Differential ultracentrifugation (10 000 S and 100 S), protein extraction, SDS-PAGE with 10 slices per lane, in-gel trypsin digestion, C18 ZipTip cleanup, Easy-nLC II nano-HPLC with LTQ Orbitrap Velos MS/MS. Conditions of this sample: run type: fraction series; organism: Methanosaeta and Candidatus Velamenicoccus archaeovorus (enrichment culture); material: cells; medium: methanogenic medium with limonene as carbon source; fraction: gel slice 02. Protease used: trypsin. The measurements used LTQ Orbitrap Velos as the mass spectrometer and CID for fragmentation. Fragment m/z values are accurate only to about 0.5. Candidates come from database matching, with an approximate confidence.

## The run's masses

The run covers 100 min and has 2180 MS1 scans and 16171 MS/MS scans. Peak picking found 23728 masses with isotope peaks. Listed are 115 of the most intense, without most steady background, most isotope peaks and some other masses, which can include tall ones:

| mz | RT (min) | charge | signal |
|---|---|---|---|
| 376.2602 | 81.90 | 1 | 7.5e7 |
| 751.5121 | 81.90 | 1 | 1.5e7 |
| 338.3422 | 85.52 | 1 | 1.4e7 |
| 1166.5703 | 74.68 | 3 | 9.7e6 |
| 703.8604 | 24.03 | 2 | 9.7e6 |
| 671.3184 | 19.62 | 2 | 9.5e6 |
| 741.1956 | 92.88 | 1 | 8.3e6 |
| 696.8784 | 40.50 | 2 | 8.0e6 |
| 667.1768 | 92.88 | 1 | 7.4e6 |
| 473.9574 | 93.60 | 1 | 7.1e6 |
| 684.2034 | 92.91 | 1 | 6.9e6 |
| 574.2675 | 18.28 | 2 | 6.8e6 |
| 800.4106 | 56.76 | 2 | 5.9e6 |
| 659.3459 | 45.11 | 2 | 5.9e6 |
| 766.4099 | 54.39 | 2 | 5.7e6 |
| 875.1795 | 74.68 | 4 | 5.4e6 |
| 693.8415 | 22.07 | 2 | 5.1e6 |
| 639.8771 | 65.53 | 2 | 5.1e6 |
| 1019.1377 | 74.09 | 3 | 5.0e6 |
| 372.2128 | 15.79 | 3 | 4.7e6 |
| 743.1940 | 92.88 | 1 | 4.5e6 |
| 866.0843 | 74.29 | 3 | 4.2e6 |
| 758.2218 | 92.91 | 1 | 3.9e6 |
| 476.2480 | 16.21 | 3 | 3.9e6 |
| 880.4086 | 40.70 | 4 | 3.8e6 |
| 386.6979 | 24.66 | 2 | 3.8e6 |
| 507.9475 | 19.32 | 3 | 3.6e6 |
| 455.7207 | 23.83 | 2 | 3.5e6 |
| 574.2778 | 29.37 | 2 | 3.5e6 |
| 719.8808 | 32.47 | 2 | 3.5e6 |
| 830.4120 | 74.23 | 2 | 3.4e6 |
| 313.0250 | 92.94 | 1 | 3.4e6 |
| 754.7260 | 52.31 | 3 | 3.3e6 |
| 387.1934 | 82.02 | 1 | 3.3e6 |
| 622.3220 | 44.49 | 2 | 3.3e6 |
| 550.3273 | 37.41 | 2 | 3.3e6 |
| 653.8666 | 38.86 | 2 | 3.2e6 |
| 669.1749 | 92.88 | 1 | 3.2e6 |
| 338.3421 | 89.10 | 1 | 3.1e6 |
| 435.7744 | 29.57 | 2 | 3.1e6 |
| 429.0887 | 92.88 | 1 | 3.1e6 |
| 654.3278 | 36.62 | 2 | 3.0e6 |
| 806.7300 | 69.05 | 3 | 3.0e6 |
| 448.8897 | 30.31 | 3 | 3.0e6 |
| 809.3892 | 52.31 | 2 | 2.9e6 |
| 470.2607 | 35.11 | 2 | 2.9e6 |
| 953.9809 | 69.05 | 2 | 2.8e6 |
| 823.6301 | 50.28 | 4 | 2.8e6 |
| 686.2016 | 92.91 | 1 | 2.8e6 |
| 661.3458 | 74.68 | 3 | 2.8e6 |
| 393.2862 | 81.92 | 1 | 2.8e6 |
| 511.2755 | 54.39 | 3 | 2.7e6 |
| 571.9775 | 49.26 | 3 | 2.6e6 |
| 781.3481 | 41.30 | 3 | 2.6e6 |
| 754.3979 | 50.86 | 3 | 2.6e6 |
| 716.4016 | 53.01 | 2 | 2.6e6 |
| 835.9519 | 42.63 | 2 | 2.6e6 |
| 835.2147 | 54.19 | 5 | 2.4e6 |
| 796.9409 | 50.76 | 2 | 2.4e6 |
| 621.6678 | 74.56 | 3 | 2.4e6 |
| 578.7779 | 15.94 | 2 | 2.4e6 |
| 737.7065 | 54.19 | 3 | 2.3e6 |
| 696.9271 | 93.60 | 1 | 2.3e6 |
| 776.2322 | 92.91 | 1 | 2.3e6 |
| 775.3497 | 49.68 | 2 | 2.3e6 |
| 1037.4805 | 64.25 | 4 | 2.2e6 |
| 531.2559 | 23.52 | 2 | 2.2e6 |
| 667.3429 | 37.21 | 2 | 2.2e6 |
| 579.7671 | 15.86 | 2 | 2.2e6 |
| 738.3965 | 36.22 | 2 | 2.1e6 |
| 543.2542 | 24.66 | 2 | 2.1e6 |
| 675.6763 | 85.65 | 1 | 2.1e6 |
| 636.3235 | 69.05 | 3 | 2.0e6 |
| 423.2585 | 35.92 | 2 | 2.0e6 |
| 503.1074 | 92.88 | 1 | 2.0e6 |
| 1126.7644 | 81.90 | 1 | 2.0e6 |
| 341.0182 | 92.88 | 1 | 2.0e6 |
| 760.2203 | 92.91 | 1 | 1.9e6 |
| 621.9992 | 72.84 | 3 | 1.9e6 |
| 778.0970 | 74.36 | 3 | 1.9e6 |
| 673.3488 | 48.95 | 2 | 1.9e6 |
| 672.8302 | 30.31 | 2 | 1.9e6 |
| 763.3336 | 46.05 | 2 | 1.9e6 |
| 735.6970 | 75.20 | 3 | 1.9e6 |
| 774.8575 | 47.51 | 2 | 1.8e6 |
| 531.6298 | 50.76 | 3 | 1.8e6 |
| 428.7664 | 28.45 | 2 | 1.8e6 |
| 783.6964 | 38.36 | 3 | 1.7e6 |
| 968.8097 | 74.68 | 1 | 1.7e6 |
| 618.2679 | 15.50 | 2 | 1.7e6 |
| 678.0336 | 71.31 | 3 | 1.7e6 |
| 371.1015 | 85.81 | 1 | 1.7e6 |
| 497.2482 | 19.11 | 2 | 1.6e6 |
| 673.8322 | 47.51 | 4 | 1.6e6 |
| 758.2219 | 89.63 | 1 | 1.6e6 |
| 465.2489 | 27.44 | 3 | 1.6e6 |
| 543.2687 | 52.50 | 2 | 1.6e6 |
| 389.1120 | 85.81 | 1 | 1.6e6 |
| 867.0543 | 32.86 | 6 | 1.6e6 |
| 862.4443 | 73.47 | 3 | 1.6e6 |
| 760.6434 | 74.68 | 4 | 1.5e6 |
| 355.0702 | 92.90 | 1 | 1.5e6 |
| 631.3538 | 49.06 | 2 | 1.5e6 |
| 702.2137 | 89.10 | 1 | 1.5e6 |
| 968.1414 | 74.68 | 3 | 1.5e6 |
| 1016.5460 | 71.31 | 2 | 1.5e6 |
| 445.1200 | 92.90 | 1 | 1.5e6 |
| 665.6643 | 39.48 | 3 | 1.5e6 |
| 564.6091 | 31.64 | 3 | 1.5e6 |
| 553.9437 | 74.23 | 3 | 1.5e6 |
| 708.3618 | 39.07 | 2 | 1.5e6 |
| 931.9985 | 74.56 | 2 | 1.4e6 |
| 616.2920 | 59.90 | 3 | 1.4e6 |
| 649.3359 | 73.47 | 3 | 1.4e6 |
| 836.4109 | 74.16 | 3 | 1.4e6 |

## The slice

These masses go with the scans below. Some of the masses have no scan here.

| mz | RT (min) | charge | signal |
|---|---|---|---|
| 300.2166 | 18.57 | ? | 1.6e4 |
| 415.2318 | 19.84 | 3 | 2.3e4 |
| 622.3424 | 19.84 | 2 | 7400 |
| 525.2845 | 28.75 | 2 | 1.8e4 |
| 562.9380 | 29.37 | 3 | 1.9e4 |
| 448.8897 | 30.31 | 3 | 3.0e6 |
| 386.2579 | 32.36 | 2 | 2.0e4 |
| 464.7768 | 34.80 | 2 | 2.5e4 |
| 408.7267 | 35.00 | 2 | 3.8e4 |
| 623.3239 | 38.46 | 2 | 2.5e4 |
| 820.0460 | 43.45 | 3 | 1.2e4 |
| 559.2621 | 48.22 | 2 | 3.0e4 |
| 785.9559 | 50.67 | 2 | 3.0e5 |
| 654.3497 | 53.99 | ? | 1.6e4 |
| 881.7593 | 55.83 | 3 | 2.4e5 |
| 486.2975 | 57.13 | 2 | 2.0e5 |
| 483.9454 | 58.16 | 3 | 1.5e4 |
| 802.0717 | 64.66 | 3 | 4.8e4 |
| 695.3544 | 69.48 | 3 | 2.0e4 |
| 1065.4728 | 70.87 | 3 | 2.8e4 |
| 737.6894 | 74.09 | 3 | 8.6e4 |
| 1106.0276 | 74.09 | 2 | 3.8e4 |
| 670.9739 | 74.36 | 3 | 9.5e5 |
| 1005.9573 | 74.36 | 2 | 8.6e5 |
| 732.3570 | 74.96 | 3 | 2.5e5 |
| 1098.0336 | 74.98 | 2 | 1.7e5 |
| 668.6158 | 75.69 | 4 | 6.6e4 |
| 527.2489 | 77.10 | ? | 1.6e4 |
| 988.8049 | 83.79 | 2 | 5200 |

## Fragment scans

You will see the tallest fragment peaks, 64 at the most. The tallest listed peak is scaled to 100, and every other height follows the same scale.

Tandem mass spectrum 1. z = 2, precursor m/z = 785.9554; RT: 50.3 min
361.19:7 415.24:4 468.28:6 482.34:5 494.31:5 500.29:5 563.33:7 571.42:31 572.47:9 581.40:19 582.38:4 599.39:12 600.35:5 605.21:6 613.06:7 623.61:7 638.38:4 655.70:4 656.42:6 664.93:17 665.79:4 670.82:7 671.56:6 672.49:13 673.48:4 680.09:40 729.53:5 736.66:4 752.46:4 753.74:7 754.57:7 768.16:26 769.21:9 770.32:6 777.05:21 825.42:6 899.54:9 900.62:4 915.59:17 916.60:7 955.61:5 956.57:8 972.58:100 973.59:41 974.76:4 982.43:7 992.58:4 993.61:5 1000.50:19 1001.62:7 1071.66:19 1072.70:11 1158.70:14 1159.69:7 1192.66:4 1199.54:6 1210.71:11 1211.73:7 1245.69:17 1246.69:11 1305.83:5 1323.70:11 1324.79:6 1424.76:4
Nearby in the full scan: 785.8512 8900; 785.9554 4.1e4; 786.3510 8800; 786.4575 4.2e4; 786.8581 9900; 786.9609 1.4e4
Annotation:
  361.19 y3
  571.42 y5
  672.49 y6
  915.59 y8
  972.58 y9
  1071.66 y10
  1158.70 y11
  1245.69 y12
  680.09 y13++
  500.29 b5
  599.39 b6
  656.42 b7
  899.54 b9
  1000.50 b10
  1210.71 b12
  1323.70 b13
  1424.76 b14
  955.61 y9-NH3
  482.34 b5-H2O
  581.40 b6-H2O
  638.38 b7-H2O
  1192.66 b12-H2O
  1305.83 b13-H2O
  777.05 prec-H2O++
  572.47 y5 isotope
  600.35 b6 isotope
  673.48 y6 isotope
  900.62 b9 isotope
  916.60 y8 isotope
  973.59 y9 isotope
  1001.62 b10 isotope
  1072.70 y10 isotope
  1159.69 y11 isotope
  1211.73 b12 isotope
  1246.69 y12 isotope
  1324.79 b13 isotope
Matches: {"VLLSSVGQDTPILTK": "almost certain"}

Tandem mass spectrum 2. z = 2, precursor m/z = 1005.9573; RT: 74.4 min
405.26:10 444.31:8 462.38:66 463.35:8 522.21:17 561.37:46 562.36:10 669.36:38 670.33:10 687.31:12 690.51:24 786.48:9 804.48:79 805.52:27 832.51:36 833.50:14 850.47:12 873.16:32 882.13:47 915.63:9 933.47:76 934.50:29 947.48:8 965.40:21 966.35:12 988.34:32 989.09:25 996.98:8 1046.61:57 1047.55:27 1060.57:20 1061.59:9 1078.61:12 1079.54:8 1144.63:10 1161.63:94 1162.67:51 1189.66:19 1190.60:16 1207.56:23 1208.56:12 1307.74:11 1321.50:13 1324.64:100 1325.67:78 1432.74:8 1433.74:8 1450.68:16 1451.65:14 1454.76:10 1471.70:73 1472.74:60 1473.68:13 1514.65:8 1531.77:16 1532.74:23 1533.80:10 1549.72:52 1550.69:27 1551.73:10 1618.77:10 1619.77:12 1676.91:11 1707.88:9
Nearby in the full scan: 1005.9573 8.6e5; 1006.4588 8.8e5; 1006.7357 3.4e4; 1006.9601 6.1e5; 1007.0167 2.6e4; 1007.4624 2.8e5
Annotation:
  405.26 y3
  462.38 y4
  561.37 y5
  690.51 y6
  804.48 y7
  933.47 y8
  1046.61 y9
  1161.63 y10
  1324.64 y11
  1471.70 y12
  1618.77 y13
  882.13 y15++
  687.31 b6
  850.47 b7
  965.40 b8
  1078.61 b9
  1207.56 b10
  1321.50 b11
  1450.68 b12
  1549.72 b13
  1707.88 b15
  444.31 y4-H2O
  786.48 y7-H2O
  1144.63 y10-NH3
  1307.74 y11-NH3
  1454.76 y12-NH3
  522.21 b5-H2O
  669.36 b6-H2O
  832.51 b7-H2O
  947.48 b8-H2O
  1060.57 b9-H2O
  1189.66 b10-H2O
  1432.74 b12-H2O
  1531.77 b13-H2O
  1532.74 b13-NH3
  996.98 prec-H2O++
  463.35 y4 isotope
  562.36 y5 isotope
  670.33 b6-H2O isotope
  805.52 y7 isotope
  833.50 b7-H2O isotope
  934.50 y8 isotope
  966.35 b8 isotope
  1047.55 y9 isotope
  1061.59 b9-H2O isotope
  1079.54 b9 isotope
  1162.67 y10 isotope
  1190.60 b10-H2O isotope
  1208.56 b10 isotope
  1325.67 y11 isotope
  1451.65 b12 isotope
  1472.74 y12 isotope
  1533.80 b13-NH3 isotope
  1550.69 b13 isotope
  1619.77 y13 isotope
Matches: {"TFSGFFYDLENEVGTER": "almost certain"}

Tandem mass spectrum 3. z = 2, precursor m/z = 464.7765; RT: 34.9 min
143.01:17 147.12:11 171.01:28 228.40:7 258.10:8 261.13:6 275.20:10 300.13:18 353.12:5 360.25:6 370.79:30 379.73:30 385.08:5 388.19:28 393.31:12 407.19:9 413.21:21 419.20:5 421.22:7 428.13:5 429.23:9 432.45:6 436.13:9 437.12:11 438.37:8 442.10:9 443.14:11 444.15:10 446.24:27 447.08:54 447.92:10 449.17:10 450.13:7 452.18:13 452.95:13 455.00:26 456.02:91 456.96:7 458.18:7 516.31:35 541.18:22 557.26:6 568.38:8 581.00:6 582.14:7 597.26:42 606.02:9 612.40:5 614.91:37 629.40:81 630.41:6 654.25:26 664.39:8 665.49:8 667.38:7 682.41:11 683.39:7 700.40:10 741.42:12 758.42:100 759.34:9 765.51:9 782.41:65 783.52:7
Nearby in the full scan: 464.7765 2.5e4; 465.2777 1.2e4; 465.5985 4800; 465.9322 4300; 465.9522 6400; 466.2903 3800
Annotation:
  147.12 y1
  275.20 y2
  388.19 y3
  516.31 y4
  629.40 y5
  758.42 y6
  379.73 y6++
  171.01 b2
  300.13 b3
  413.21 b4
  541.18 b5
  654.25 b6
  782.41 b7
  258.10 y2-NH3
  612.40 y5-NH3
  741.42 y6-NH3
  143.01 a2
  456.02 prec-H2O++
  630.41 y5 isotope
  759.34 y6 isotope
  783.52 b7 isotope
Matches: {"GLELQIQK": "almost certain"}

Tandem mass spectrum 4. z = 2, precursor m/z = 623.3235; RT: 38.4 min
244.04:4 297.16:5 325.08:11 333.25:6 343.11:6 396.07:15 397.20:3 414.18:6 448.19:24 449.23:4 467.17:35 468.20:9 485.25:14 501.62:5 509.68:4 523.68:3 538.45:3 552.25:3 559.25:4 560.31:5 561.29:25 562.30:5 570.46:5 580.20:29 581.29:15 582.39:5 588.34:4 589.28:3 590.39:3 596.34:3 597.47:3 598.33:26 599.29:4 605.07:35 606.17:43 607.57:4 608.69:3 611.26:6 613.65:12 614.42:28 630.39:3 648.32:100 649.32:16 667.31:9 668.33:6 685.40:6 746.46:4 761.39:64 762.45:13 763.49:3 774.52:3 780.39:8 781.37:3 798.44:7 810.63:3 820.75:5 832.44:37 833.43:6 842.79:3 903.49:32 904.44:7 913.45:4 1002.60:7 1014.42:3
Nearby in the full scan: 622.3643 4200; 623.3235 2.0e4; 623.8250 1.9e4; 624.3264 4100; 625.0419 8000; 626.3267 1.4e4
Annotation:
  333.25 y3
  448.19 y4
  561.29 y5
  648.32 y6
  761.39 y7
  832.44 y8
  903.49 y9
  1002.60 y10
  244.04 b2
  343.11 b3
  414.18 b4
  485.25 b5
  598.33 b6
  685.40 b7
  798.44 b8
  913.45 b9
  1014.42 b10
  630.39 y6-H2O
  325.08 b3-H2O
  396.07 b4-H2O
  467.17 b5-H2O
  667.31 b7-H2O
  780.39 b8-H2O
  614.42 prec-H2O++
  449.23 y4 isotope
  562.30 y5 isotope
  599.29 b6 isotope
  649.32 y6 isotope
  762.45 y7 isotope
  833.43 y8 isotope
  904.44 y9 isotope
Matches: {"ENVAALSIDTGR": "almost certain"}

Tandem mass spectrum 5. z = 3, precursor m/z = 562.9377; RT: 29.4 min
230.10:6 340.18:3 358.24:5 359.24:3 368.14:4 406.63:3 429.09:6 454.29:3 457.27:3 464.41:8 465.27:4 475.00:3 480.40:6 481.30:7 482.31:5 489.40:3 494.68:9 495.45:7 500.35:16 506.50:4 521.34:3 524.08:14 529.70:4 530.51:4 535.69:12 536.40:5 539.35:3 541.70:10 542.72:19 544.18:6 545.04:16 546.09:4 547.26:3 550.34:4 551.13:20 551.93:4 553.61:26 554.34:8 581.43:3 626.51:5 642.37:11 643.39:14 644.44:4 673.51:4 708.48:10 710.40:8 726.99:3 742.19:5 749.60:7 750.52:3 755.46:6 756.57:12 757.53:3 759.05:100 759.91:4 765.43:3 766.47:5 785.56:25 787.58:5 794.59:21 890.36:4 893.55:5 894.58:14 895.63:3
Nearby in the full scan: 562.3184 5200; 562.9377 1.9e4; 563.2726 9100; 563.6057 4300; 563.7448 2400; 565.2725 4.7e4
Annotation:
  581.43 y5
  710.40 y6
  708.48 y12++
  759.05 y13++
  794.59 y14++
  553.61 b10++
  785.56 y14-H2O++
Matches: {"VATSRDEAM(ox)EYLSAK": "almost certain"}

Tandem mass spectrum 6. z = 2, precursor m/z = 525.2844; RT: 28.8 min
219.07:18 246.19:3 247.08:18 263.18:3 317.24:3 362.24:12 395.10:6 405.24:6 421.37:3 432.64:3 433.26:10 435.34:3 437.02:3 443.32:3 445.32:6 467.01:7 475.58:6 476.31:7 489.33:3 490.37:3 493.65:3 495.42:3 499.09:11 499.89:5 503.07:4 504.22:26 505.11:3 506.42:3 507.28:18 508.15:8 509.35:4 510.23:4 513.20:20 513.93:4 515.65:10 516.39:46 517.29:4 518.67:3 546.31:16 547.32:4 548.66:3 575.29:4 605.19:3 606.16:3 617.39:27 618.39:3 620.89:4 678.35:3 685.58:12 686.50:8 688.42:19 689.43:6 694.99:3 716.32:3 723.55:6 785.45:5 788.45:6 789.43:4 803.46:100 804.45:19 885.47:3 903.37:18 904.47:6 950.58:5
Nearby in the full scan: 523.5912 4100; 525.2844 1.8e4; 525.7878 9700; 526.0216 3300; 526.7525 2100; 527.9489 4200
Annotation:
  246.19 y2
  317.24 y3
  445.32 y4
  546.31 y5
  617.39 y6
  688.42 y7
  803.46 y8
  950.58 y9
  247.08 b2
  362.24 b3
  433.26 b4
  504.22 b5
  804.45 b8
  903.37 b9
  785.45 y8-H2O
  716.32 b7-NH3
  885.47 b9-H2O
  219.07 a2
  405.24 a4
  516.39 prec-H2O++
  505.11 b5 isotope
  547.32 y5 isotope
  618.39 y6 isotope
  689.43 y7 isotope
  904.47 b9 isotope
Matches: {"VFDAATQAVK": "almost certain"}

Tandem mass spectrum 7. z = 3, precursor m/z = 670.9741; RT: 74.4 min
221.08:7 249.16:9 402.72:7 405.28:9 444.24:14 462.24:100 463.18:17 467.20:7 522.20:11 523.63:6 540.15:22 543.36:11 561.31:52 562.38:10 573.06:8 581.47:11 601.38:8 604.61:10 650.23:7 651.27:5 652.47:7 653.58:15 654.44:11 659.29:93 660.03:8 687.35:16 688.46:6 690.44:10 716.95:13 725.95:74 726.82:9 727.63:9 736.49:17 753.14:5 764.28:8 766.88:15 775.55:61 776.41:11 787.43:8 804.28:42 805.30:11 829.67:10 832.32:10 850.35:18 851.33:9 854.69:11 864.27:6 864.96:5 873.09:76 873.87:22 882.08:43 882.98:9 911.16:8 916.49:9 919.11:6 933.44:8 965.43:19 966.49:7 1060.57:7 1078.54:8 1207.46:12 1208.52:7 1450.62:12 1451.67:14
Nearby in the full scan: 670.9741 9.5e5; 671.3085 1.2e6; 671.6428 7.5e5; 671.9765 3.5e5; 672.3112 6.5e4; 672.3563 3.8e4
The same neutral mass as scan 2, in a different charge state and at about the same time. The peaks in common include scan 2's b10, b12, y3, y4, y5, y6, y8 and y15++.
Annotation:
  405.28 y3
  462.24 y4
  561.31 y5
  690.44 y6
  402.72 y7++
  933.44 y8
  467.20 y8++
  523.63 y9++
  581.47 y10++
  736.49 y12++
  882.08 y15++
  249.16 b2
  540.15 b5
  687.35 b6
  850.35 b7
  965.43 b8
  1078.54 b9
  1207.46 b10
  604.61 b10++
  1450.62 b12
  725.95 b12++
  775.55 b13++
  854.69 b15++
  919.11 b16++
  444.24 y4-H2O
  543.36 y5-H2O
  787.43 y7-NH3
  873.09 y15-H2O++
  522.20 b5-H2O
  832.32 b7-H2O
  1060.57 b9-H2O
  652.47 b11-H2O++
  716.95 b12-H2O++
  221.08 a2
  659.29 a6
  804.28 y7 or b14++
  463.18 y4 isotope
  562.38 y5 isotope
  688.46 b6 isotope
  851.33 b7 isotope
  966.49 b8 isotope
  1208.52 b10 isotope
Matches: {"TFSGFFYDLENEVGTER": "almost certain"}

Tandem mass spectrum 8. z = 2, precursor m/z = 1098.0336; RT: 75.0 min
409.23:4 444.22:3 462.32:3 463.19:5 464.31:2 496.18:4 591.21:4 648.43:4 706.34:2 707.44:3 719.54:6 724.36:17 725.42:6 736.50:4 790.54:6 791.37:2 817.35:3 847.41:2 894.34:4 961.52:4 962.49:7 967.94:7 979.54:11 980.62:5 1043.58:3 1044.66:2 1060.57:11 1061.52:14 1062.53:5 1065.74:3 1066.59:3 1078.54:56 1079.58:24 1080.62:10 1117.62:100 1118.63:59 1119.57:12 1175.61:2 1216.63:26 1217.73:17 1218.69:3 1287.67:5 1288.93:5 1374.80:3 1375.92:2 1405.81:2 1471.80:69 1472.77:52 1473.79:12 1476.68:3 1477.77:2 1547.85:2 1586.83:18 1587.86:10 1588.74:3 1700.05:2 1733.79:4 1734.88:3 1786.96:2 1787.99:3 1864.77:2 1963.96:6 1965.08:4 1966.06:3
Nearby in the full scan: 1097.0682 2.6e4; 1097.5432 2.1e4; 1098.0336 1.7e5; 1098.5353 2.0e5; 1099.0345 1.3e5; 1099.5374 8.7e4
Annotation:
  462.32 y4
  648.43 y5
  719.54 y6
  790.54 y7
  1117.62 y10
  1216.63 y11
  1287.67 y12
  1374.80 y13
  1471.80 y14
  736.50 y14++
  1586.83 y15
  1700.05 y16
  1786.96 y17
  409.23 b3
  496.18 b4
  724.36 b6
  979.54 b9
  1078.54 b10
  1175.61 b11
  1405.81 b13
  1476.68 b14
  1547.85 b15
  1733.79 b16
  1864.77 b17
  1963.96 b18
  444.22 y4-H2O
  591.21 b5-H2O
  706.34 b6-H2O
  707.44 b6-NH3
  961.52 b9-H2O
  962.49 b9-NH3
  1060.57 b10-H2O
  1061.52 b10-NH3
  725.42 b6 isotope
  791.37 y7 isotope
  980.62 b9 isotope
  1062.53 b10-NH3 isotope
  1079.58 b10 isotope
  1118.63 y10 isotope
  1217.73 y11 isotope
  1375.92 y13 isotope
  1472.77 y14 isotope
  1477.77 b14 isotope
  1587.86 y15 isotope
  1734.88 b16 isotope
  1787.99 y17 isotope
  1965.08 b18 isotope
Matches: {"NFFSLDPSAVPTEAAWMVGR": "almost certain"}

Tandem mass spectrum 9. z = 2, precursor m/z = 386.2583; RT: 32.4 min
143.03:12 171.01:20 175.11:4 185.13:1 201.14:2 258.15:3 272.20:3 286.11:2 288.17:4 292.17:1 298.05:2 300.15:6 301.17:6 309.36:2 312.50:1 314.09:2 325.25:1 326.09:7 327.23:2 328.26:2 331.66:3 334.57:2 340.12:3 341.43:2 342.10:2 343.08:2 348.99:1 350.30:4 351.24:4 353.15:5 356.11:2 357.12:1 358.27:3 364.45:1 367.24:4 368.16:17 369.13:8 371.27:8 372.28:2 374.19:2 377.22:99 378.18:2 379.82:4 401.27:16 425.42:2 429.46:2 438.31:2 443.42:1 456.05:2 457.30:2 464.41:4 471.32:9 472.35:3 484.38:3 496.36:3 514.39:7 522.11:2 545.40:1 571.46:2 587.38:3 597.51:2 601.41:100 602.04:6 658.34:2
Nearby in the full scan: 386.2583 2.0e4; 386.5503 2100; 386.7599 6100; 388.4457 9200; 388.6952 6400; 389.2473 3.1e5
Annotation:
  175.11 y1
  288.17 y2
  401.27 y3
  514.39 y4
  601.41 y5
  301.17 y5++
  171.01 b2
  258.15 b3
  371.27 b4
  484.38 b5
  597.51 b6
  496.36 y4-H2O
  353.15 b4-H2O
  143.03 a2
  377.22 prec-H2O++
  372.28 b4 isotope
Matches: {"AVSIIIR": "almost certain"}

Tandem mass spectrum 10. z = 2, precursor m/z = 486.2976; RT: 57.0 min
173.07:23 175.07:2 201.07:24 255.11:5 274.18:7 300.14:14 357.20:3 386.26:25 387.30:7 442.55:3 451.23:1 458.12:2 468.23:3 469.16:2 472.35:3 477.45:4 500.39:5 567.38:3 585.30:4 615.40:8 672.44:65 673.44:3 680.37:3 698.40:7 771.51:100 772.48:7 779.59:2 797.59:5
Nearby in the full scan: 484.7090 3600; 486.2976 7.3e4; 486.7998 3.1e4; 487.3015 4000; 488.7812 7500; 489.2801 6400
Annotation:
  175.07 y1
  274.18 y2
  387.30 y3
  500.39 y4
  615.40 y5
  672.44 y6
  771.51 y7
  386.26 y7++
  201.07 b2
  300.14 b3
  357.20 b4
  472.35 b5
  585.30 b6
  698.40 b7
  797.59 b8
  567.38 b6-H2O
  680.37 b7-H2O
  779.59 b8-H2O
  173.07 a2
  477.45 prec-H2O++
  673.44 y6 isotope
  772.48 y7 isotope
Matches: {"SLVGDLLVR": "almost certain"}

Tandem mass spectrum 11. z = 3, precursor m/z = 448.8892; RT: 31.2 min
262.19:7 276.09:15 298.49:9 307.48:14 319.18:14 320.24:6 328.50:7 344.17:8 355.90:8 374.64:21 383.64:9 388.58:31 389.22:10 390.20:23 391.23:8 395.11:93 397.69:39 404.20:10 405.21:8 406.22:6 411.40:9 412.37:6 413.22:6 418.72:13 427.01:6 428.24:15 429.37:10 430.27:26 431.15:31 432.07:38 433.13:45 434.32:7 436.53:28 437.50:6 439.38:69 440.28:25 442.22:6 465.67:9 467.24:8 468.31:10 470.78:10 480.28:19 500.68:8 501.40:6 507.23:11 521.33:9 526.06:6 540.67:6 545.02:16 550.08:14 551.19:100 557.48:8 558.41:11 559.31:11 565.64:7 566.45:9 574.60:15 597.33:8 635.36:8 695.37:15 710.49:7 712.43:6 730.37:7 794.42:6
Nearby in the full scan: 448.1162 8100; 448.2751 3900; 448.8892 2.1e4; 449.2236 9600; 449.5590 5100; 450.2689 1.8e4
Annotation: nothing assigned
Matches: none found

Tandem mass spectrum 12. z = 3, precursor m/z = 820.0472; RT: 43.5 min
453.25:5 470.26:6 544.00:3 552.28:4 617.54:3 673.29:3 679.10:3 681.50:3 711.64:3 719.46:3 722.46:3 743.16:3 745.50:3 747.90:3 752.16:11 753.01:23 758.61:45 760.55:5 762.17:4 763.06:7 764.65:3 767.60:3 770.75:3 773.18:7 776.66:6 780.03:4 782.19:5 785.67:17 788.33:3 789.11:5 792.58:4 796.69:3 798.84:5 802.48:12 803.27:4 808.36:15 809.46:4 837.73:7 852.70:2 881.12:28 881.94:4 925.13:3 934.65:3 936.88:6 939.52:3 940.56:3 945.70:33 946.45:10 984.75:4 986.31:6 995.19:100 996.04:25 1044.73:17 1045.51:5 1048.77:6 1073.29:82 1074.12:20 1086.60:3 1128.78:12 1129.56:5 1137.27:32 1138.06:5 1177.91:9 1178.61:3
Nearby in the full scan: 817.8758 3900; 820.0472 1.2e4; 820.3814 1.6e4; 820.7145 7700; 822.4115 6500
Annotation:
  939.52 y8
  1086.60 y9
Matches: {"ARGPNNPGGISFGFM(ox)SDM(ox)VQTSR": "highly likely"}

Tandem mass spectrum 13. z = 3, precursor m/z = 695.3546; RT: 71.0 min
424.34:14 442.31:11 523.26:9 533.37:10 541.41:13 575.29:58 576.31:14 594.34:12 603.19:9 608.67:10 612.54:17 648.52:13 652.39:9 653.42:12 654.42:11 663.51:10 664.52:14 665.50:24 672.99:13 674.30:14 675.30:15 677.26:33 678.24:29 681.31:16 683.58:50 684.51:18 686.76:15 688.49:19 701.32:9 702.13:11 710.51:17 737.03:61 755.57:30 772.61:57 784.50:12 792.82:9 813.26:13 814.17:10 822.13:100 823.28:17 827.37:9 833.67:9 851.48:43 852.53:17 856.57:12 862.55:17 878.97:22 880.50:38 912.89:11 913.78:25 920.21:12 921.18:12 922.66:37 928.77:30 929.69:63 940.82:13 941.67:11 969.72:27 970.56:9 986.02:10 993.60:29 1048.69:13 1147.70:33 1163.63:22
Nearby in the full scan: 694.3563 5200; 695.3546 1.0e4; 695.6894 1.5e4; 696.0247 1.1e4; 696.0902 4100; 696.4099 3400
Annotation: nothing assigned
Matches: none found

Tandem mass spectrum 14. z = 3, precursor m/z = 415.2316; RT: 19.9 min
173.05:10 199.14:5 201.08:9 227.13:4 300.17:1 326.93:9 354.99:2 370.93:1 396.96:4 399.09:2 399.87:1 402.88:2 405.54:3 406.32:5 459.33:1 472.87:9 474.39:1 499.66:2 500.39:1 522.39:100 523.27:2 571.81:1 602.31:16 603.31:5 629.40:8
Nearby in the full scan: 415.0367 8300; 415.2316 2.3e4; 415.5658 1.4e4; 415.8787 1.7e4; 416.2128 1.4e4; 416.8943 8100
Annotation:
  399.09 y8++
  472.87 y9++
  522.39 y10++
  201.08 b2
  173.05 a2
Matches: {"TVVFVSHAQAGK": "almost certain"}

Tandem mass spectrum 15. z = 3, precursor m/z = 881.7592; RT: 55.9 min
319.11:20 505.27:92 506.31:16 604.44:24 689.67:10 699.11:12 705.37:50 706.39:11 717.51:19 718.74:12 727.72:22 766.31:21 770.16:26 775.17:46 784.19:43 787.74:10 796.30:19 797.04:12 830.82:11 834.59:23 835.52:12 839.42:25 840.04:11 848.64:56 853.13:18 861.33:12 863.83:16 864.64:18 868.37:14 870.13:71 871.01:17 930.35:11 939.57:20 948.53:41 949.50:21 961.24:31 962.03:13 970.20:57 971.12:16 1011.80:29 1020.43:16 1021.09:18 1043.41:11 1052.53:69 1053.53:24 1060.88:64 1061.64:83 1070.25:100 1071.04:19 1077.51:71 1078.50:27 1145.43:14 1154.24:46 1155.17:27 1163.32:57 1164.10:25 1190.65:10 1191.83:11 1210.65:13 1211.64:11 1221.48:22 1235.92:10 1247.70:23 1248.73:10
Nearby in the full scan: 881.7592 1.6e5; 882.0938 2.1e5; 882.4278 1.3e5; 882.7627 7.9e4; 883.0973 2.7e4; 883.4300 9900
Annotation: nothing assigned
Matches: none found

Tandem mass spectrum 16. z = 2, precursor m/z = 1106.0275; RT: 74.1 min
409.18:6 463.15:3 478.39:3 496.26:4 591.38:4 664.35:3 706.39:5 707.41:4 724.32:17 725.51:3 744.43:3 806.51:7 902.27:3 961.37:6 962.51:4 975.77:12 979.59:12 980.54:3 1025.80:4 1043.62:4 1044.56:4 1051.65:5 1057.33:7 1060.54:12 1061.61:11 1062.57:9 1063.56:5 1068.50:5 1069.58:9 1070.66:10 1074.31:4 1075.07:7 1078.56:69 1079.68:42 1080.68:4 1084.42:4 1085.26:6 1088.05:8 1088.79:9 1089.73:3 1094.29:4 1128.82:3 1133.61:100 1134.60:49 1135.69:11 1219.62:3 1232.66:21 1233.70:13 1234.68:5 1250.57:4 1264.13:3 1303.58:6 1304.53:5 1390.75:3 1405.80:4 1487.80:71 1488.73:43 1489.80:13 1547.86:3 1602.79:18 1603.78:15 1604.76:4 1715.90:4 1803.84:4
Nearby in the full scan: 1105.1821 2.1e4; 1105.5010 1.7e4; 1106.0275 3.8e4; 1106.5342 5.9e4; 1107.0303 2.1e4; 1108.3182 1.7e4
Relative to scan 8, the neutral mass is about 15.99 Da heavier. Recurring here: that scan's b3, b4, b6, b9, b10, b13 and b15. Shifted by that mass: that scan's y5 to 664.35, y7 to 806.51, y10 to 1133.61, y11 to 1232.66, y12 to 1303.58.
Annotation:
  664.35 y5
  806.51 y7
  1133.61 y10
  1232.66 y11
  1303.58 y12
  1390.75 y13
  1487.80 y14
  744.43 y14++
  1602.79 y15
  975.77 y18++
  409.18 b3
  496.26 b4
  724.32 b6
  979.59 b9
  1078.56 b10
  1405.80 b13
  1547.86 b15
  591.38 b5-H2O
  706.39 b6-H2O
  961.37 b9-H2O
  1060.54 b10-H2O
  725.51 b6 isotope
  980.54 b9 isotope
  1079.68 b10 isotope
  1134.60 y10 isotope
  1233.70 y11 isotope
  1304.53 y12 isotope
  1488.73 y14 isotope
  1603.78 y15 isotope
Matches: {"NFFSLDPSAVPTEAAWM(ox)VGR": "almost certain"}

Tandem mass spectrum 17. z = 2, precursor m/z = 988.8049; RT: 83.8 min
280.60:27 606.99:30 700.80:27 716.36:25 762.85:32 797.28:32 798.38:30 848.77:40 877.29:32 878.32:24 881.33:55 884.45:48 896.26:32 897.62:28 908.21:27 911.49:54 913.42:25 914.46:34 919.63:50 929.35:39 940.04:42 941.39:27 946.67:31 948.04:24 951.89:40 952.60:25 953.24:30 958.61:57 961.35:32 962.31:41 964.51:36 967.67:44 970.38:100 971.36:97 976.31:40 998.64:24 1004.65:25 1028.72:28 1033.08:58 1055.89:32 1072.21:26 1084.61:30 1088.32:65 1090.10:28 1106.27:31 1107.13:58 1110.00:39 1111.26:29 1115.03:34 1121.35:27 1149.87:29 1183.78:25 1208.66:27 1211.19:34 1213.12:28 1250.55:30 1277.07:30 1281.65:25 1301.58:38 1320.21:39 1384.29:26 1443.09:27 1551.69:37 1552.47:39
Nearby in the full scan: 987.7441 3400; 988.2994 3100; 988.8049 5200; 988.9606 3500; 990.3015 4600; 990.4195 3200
Annotation: nothing assigned
Matches: unknown

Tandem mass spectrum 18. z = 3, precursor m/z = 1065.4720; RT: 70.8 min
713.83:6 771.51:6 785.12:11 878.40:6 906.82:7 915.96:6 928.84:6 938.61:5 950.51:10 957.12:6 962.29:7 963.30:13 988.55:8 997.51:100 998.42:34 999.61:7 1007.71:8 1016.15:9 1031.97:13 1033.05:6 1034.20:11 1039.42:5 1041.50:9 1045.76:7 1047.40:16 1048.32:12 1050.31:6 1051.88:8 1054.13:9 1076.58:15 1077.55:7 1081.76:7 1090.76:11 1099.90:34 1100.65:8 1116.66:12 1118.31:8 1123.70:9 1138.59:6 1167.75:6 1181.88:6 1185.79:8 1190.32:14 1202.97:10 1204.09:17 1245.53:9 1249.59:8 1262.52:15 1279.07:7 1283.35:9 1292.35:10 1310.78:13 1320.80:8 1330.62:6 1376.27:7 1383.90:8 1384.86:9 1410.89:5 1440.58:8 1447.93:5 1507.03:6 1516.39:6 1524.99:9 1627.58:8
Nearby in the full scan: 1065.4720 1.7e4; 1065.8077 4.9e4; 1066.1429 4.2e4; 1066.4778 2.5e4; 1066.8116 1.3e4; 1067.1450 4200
Annotation:
  997.51 y9
  1116.66 y22++
  1190.32 y23++
  1262.52 y25++
  963.30 b9
  1076.58 b10
  957.12 b19++
  1099.90 b22++
  1524.99 b30++
  1310.78 y26-H2O++
  1034.20 b21-H2O++
  1090.76 b22-H2O++
  785.12 y16++ or y7
  1440.58 y14 or b14
  998.42 y9 isotope
  1077.55 b10 isotope
Matches: {"GELQEDGSFLGSYGWGATGDGIPDDYSSSVK": "highly likely"}

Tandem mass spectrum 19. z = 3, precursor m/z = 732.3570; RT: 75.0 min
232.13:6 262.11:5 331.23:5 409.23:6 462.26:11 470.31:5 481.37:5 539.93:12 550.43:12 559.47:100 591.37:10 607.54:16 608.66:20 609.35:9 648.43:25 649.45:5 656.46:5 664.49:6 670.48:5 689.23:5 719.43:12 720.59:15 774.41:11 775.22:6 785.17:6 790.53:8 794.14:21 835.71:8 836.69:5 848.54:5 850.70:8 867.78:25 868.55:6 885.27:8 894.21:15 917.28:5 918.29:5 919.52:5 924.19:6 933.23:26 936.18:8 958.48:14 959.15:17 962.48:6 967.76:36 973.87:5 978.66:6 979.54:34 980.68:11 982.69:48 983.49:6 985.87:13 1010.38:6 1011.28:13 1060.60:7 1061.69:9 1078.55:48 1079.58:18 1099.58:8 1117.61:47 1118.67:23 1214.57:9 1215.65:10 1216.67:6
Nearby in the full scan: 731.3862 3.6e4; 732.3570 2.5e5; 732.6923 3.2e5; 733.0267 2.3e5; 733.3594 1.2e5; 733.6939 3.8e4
Same neutral mass as scan 8, at another charge and at about the same time. The peaks in common include scan 8's b3, b9, b10, y4, y5, y6, y7 and y10.
Annotation:
  232.13 y2
  331.23 y3
  462.26 y4
  648.43 y5
  719.43 y6
  790.53 y7
  1117.61 y10
  559.47 y10++
  794.14 y15++
  850.70 y16++
  894.21 y17++
  967.76 y18++
  262.11 b2
  409.23 b3
  609.35 b5
  979.54 b9
  1078.55 b10
  539.93 b10++
  774.41 b15++
  867.78 b16++
  933.23 b17++
  982.69 b18++
  1011.28 b19++
  1099.58 y10-H2O
  550.43 y10-H2O++
  958.48 y18-H2O++
  591.37 b5-H2O
  962.48 b9-NH3
  1060.60 b10-H2O
  649.45 y5 isotope
  980.68 b9 isotope
  1079.58 b10 isotope
  1118.67 y10 isotope
Matches: {"NFFSLDPSAVPTEAAWMVGR": "almost certain"}

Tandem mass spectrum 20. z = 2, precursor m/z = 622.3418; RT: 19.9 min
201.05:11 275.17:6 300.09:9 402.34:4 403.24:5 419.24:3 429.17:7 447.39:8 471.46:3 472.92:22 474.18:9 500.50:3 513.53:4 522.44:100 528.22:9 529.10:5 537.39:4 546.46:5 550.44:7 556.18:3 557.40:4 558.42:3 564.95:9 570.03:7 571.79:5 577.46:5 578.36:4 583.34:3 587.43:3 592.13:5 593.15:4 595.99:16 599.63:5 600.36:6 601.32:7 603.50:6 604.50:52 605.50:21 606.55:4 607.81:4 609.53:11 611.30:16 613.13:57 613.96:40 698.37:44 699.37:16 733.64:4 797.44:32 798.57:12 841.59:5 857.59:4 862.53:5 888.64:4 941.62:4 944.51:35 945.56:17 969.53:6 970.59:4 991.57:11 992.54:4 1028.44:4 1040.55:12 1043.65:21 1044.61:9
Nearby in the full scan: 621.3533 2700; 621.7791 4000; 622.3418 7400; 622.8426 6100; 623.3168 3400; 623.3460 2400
The same neutral mass as scan 14, at another charge and at about the same time. The peaks in common include scan 14's b2, y9++ and y10++.
Annotation:
  275.17 y3
  403.24 y4
  474.18 y5
  611.30 y6
  698.37 y7
  797.44 y8
  944.51 y9
  472.92 y9++
  1043.65 y10
  522.44 y10++
  201.05 b2
  300.09 b3
  447.39 b4
  546.46 b5
  841.59 b8
  969.53 b9
  1040.55 b10
  429.17 b4-H2O
  528.22 b5-H2O
  419.24 a4
  613.13 prec-H2O++
  699.37 y7 isotope
  798.57 y8 isotope
  945.56 y9 isotope
  970.59 b9 isotope
  1044.61 y10 isotope
Matches: {"TVVFVSHAQAGK": "almost certain"}

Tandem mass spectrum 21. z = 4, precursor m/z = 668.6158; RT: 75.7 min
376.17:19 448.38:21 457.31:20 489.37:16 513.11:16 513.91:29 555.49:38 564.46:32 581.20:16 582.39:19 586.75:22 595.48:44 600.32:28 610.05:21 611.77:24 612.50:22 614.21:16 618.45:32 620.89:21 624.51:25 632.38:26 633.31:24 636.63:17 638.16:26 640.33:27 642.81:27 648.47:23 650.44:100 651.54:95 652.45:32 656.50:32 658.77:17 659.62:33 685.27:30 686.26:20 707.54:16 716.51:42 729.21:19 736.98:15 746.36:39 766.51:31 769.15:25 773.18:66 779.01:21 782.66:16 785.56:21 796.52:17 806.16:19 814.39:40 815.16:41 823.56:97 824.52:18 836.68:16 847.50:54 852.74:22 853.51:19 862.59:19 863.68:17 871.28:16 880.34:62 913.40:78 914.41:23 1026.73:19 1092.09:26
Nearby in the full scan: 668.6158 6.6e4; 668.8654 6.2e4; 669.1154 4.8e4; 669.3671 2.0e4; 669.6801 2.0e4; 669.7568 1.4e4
Annotation:
  376.17 y4
  489.37 y5
  618.45 y6
  746.36 y7
  847.50 y8
  595.48 y11++
  716.51 y13++
  773.18 y14++
  823.56 y15++
  880.34 y16++
  614.21 b5
  814.39 b7
  513.91 b9++
  564.46 b10++
  620.89 b11++
  685.27 b12++
  806.16 b14++
  1092.09 b19++
  600.32 y6-H2O
  457.31 b8++ or a4
  913.40 b8 or b16++
Matches: {"KIQDEISVITLELQDVTQELGTAK": "almost certain"}

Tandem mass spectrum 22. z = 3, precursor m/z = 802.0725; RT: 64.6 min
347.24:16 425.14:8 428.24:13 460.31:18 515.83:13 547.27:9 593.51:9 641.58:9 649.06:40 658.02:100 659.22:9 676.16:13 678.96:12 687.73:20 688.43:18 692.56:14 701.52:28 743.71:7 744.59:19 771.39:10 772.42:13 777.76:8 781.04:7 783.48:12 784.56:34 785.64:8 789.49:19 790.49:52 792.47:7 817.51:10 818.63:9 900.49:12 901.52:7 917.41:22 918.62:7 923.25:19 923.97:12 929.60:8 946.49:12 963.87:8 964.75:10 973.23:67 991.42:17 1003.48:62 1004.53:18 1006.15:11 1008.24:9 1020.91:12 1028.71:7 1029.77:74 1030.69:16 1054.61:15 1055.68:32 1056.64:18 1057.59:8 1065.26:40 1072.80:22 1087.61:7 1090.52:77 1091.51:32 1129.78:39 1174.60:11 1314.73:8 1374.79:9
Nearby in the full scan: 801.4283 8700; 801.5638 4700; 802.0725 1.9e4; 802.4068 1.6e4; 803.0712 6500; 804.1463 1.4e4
Annotation:
  347.24 y3
  460.31 y4
  688.43 y6
  817.51 y7
  946.49 y8
  1003.48 y9
  1090.52 y10
  1374.79 y13
  687.73 y13++
  744.59 y14++
  789.49 b7
  917.41 b8
  1087.61 b10
  1314.73 b12
  658.02 b12++
  701.52 b13++
  973.23 b18++
  1029.77 b19++
  1065.26 b20++
  1129.78 b21++
  593.51 y11-H2O++
  425.14 b4-NH3
  771.39 b7-H2O
  772.42 b7-NH3
  900.49 b8-NH3
  649.06 b12-H2O++
  692.56 b13-H2O++
  963.87 b18-H2O++
  901.52 b8-NH3 isotope
  1004.53 y9 isotope
  1091.51 y10 isotope
Matches: {"QQNASFIQLGNLSGEEEVLAEK": "almost certain"}

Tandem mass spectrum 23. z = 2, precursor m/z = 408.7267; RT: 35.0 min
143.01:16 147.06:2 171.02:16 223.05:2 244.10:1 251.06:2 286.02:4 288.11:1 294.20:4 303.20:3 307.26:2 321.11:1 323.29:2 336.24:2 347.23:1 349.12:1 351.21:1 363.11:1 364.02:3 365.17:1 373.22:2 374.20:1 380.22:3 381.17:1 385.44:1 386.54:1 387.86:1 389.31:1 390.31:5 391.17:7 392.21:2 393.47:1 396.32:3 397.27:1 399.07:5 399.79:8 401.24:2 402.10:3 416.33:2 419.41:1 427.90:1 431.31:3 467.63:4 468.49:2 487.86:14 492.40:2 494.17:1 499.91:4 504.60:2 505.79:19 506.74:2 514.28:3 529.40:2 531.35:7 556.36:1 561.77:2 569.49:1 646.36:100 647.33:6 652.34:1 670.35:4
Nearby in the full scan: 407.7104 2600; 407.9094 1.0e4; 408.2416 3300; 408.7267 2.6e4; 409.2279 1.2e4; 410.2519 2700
Annotation:
  303.20 y3
  416.33 y4
  531.35 y5
  646.36 y6
  380.22 y7++
  171.02 b2
  670.35 b7
  143.01 a2
  373.22 a4
  399.79 prec-H2O++
  647.33 y6 isotope
Matches: {"GLDDLGVK": "almost certain"}

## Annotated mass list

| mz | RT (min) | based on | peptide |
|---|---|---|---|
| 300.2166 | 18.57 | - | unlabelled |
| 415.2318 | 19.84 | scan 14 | TVVFVSHAQAGK |
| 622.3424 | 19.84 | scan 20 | TVVFVSHAQAGK |
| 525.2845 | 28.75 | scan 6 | VFDAATQAVK |
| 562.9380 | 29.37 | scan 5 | VATSRDEAM(ox)EYLSAK |
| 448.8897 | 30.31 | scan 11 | unlabelled |
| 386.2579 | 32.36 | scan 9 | AVSIIIR |
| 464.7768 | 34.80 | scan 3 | GLELQIQK |
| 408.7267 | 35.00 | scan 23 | GLDDLGVK |
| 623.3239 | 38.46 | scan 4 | ENVAALSIDTGR |
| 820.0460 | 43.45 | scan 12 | ARGPNNPGGISFGFM(ox)SDM(ox)VQTSR |
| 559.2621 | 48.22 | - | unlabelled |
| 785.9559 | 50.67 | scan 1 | VLLSSVGQDTPILTK |
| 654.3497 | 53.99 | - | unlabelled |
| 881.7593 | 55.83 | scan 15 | unlabelled |
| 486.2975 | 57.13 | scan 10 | SLVGDLLVR |
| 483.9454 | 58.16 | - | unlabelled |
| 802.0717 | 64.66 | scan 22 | QQNASFIQLGNLSGEEEVLAEK |
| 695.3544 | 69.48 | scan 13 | unlabelled |
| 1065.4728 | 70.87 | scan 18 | GELQEDGSFLGSYGWGATGDGIPDDYSSSVK |
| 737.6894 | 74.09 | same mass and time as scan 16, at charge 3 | NFFSLDPSAVPTEAAWM(ox)VGR |
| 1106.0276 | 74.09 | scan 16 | NFFSLDPSAVPTEAAWM(ox)VGR |
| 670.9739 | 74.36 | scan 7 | TFSGFFYDLENEVGTER |
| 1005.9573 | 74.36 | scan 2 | TFSGFFYDLENEVGTER |
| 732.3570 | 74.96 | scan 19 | NFFSLDPSAVPTEAAWMVGR |
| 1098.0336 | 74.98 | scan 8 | NFFSLDPSAVPTEAAWMVGR |
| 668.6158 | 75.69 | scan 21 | KIQDEISVITLELQDVTQELGTAK |
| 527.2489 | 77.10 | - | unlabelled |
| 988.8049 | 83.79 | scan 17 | unlabelled |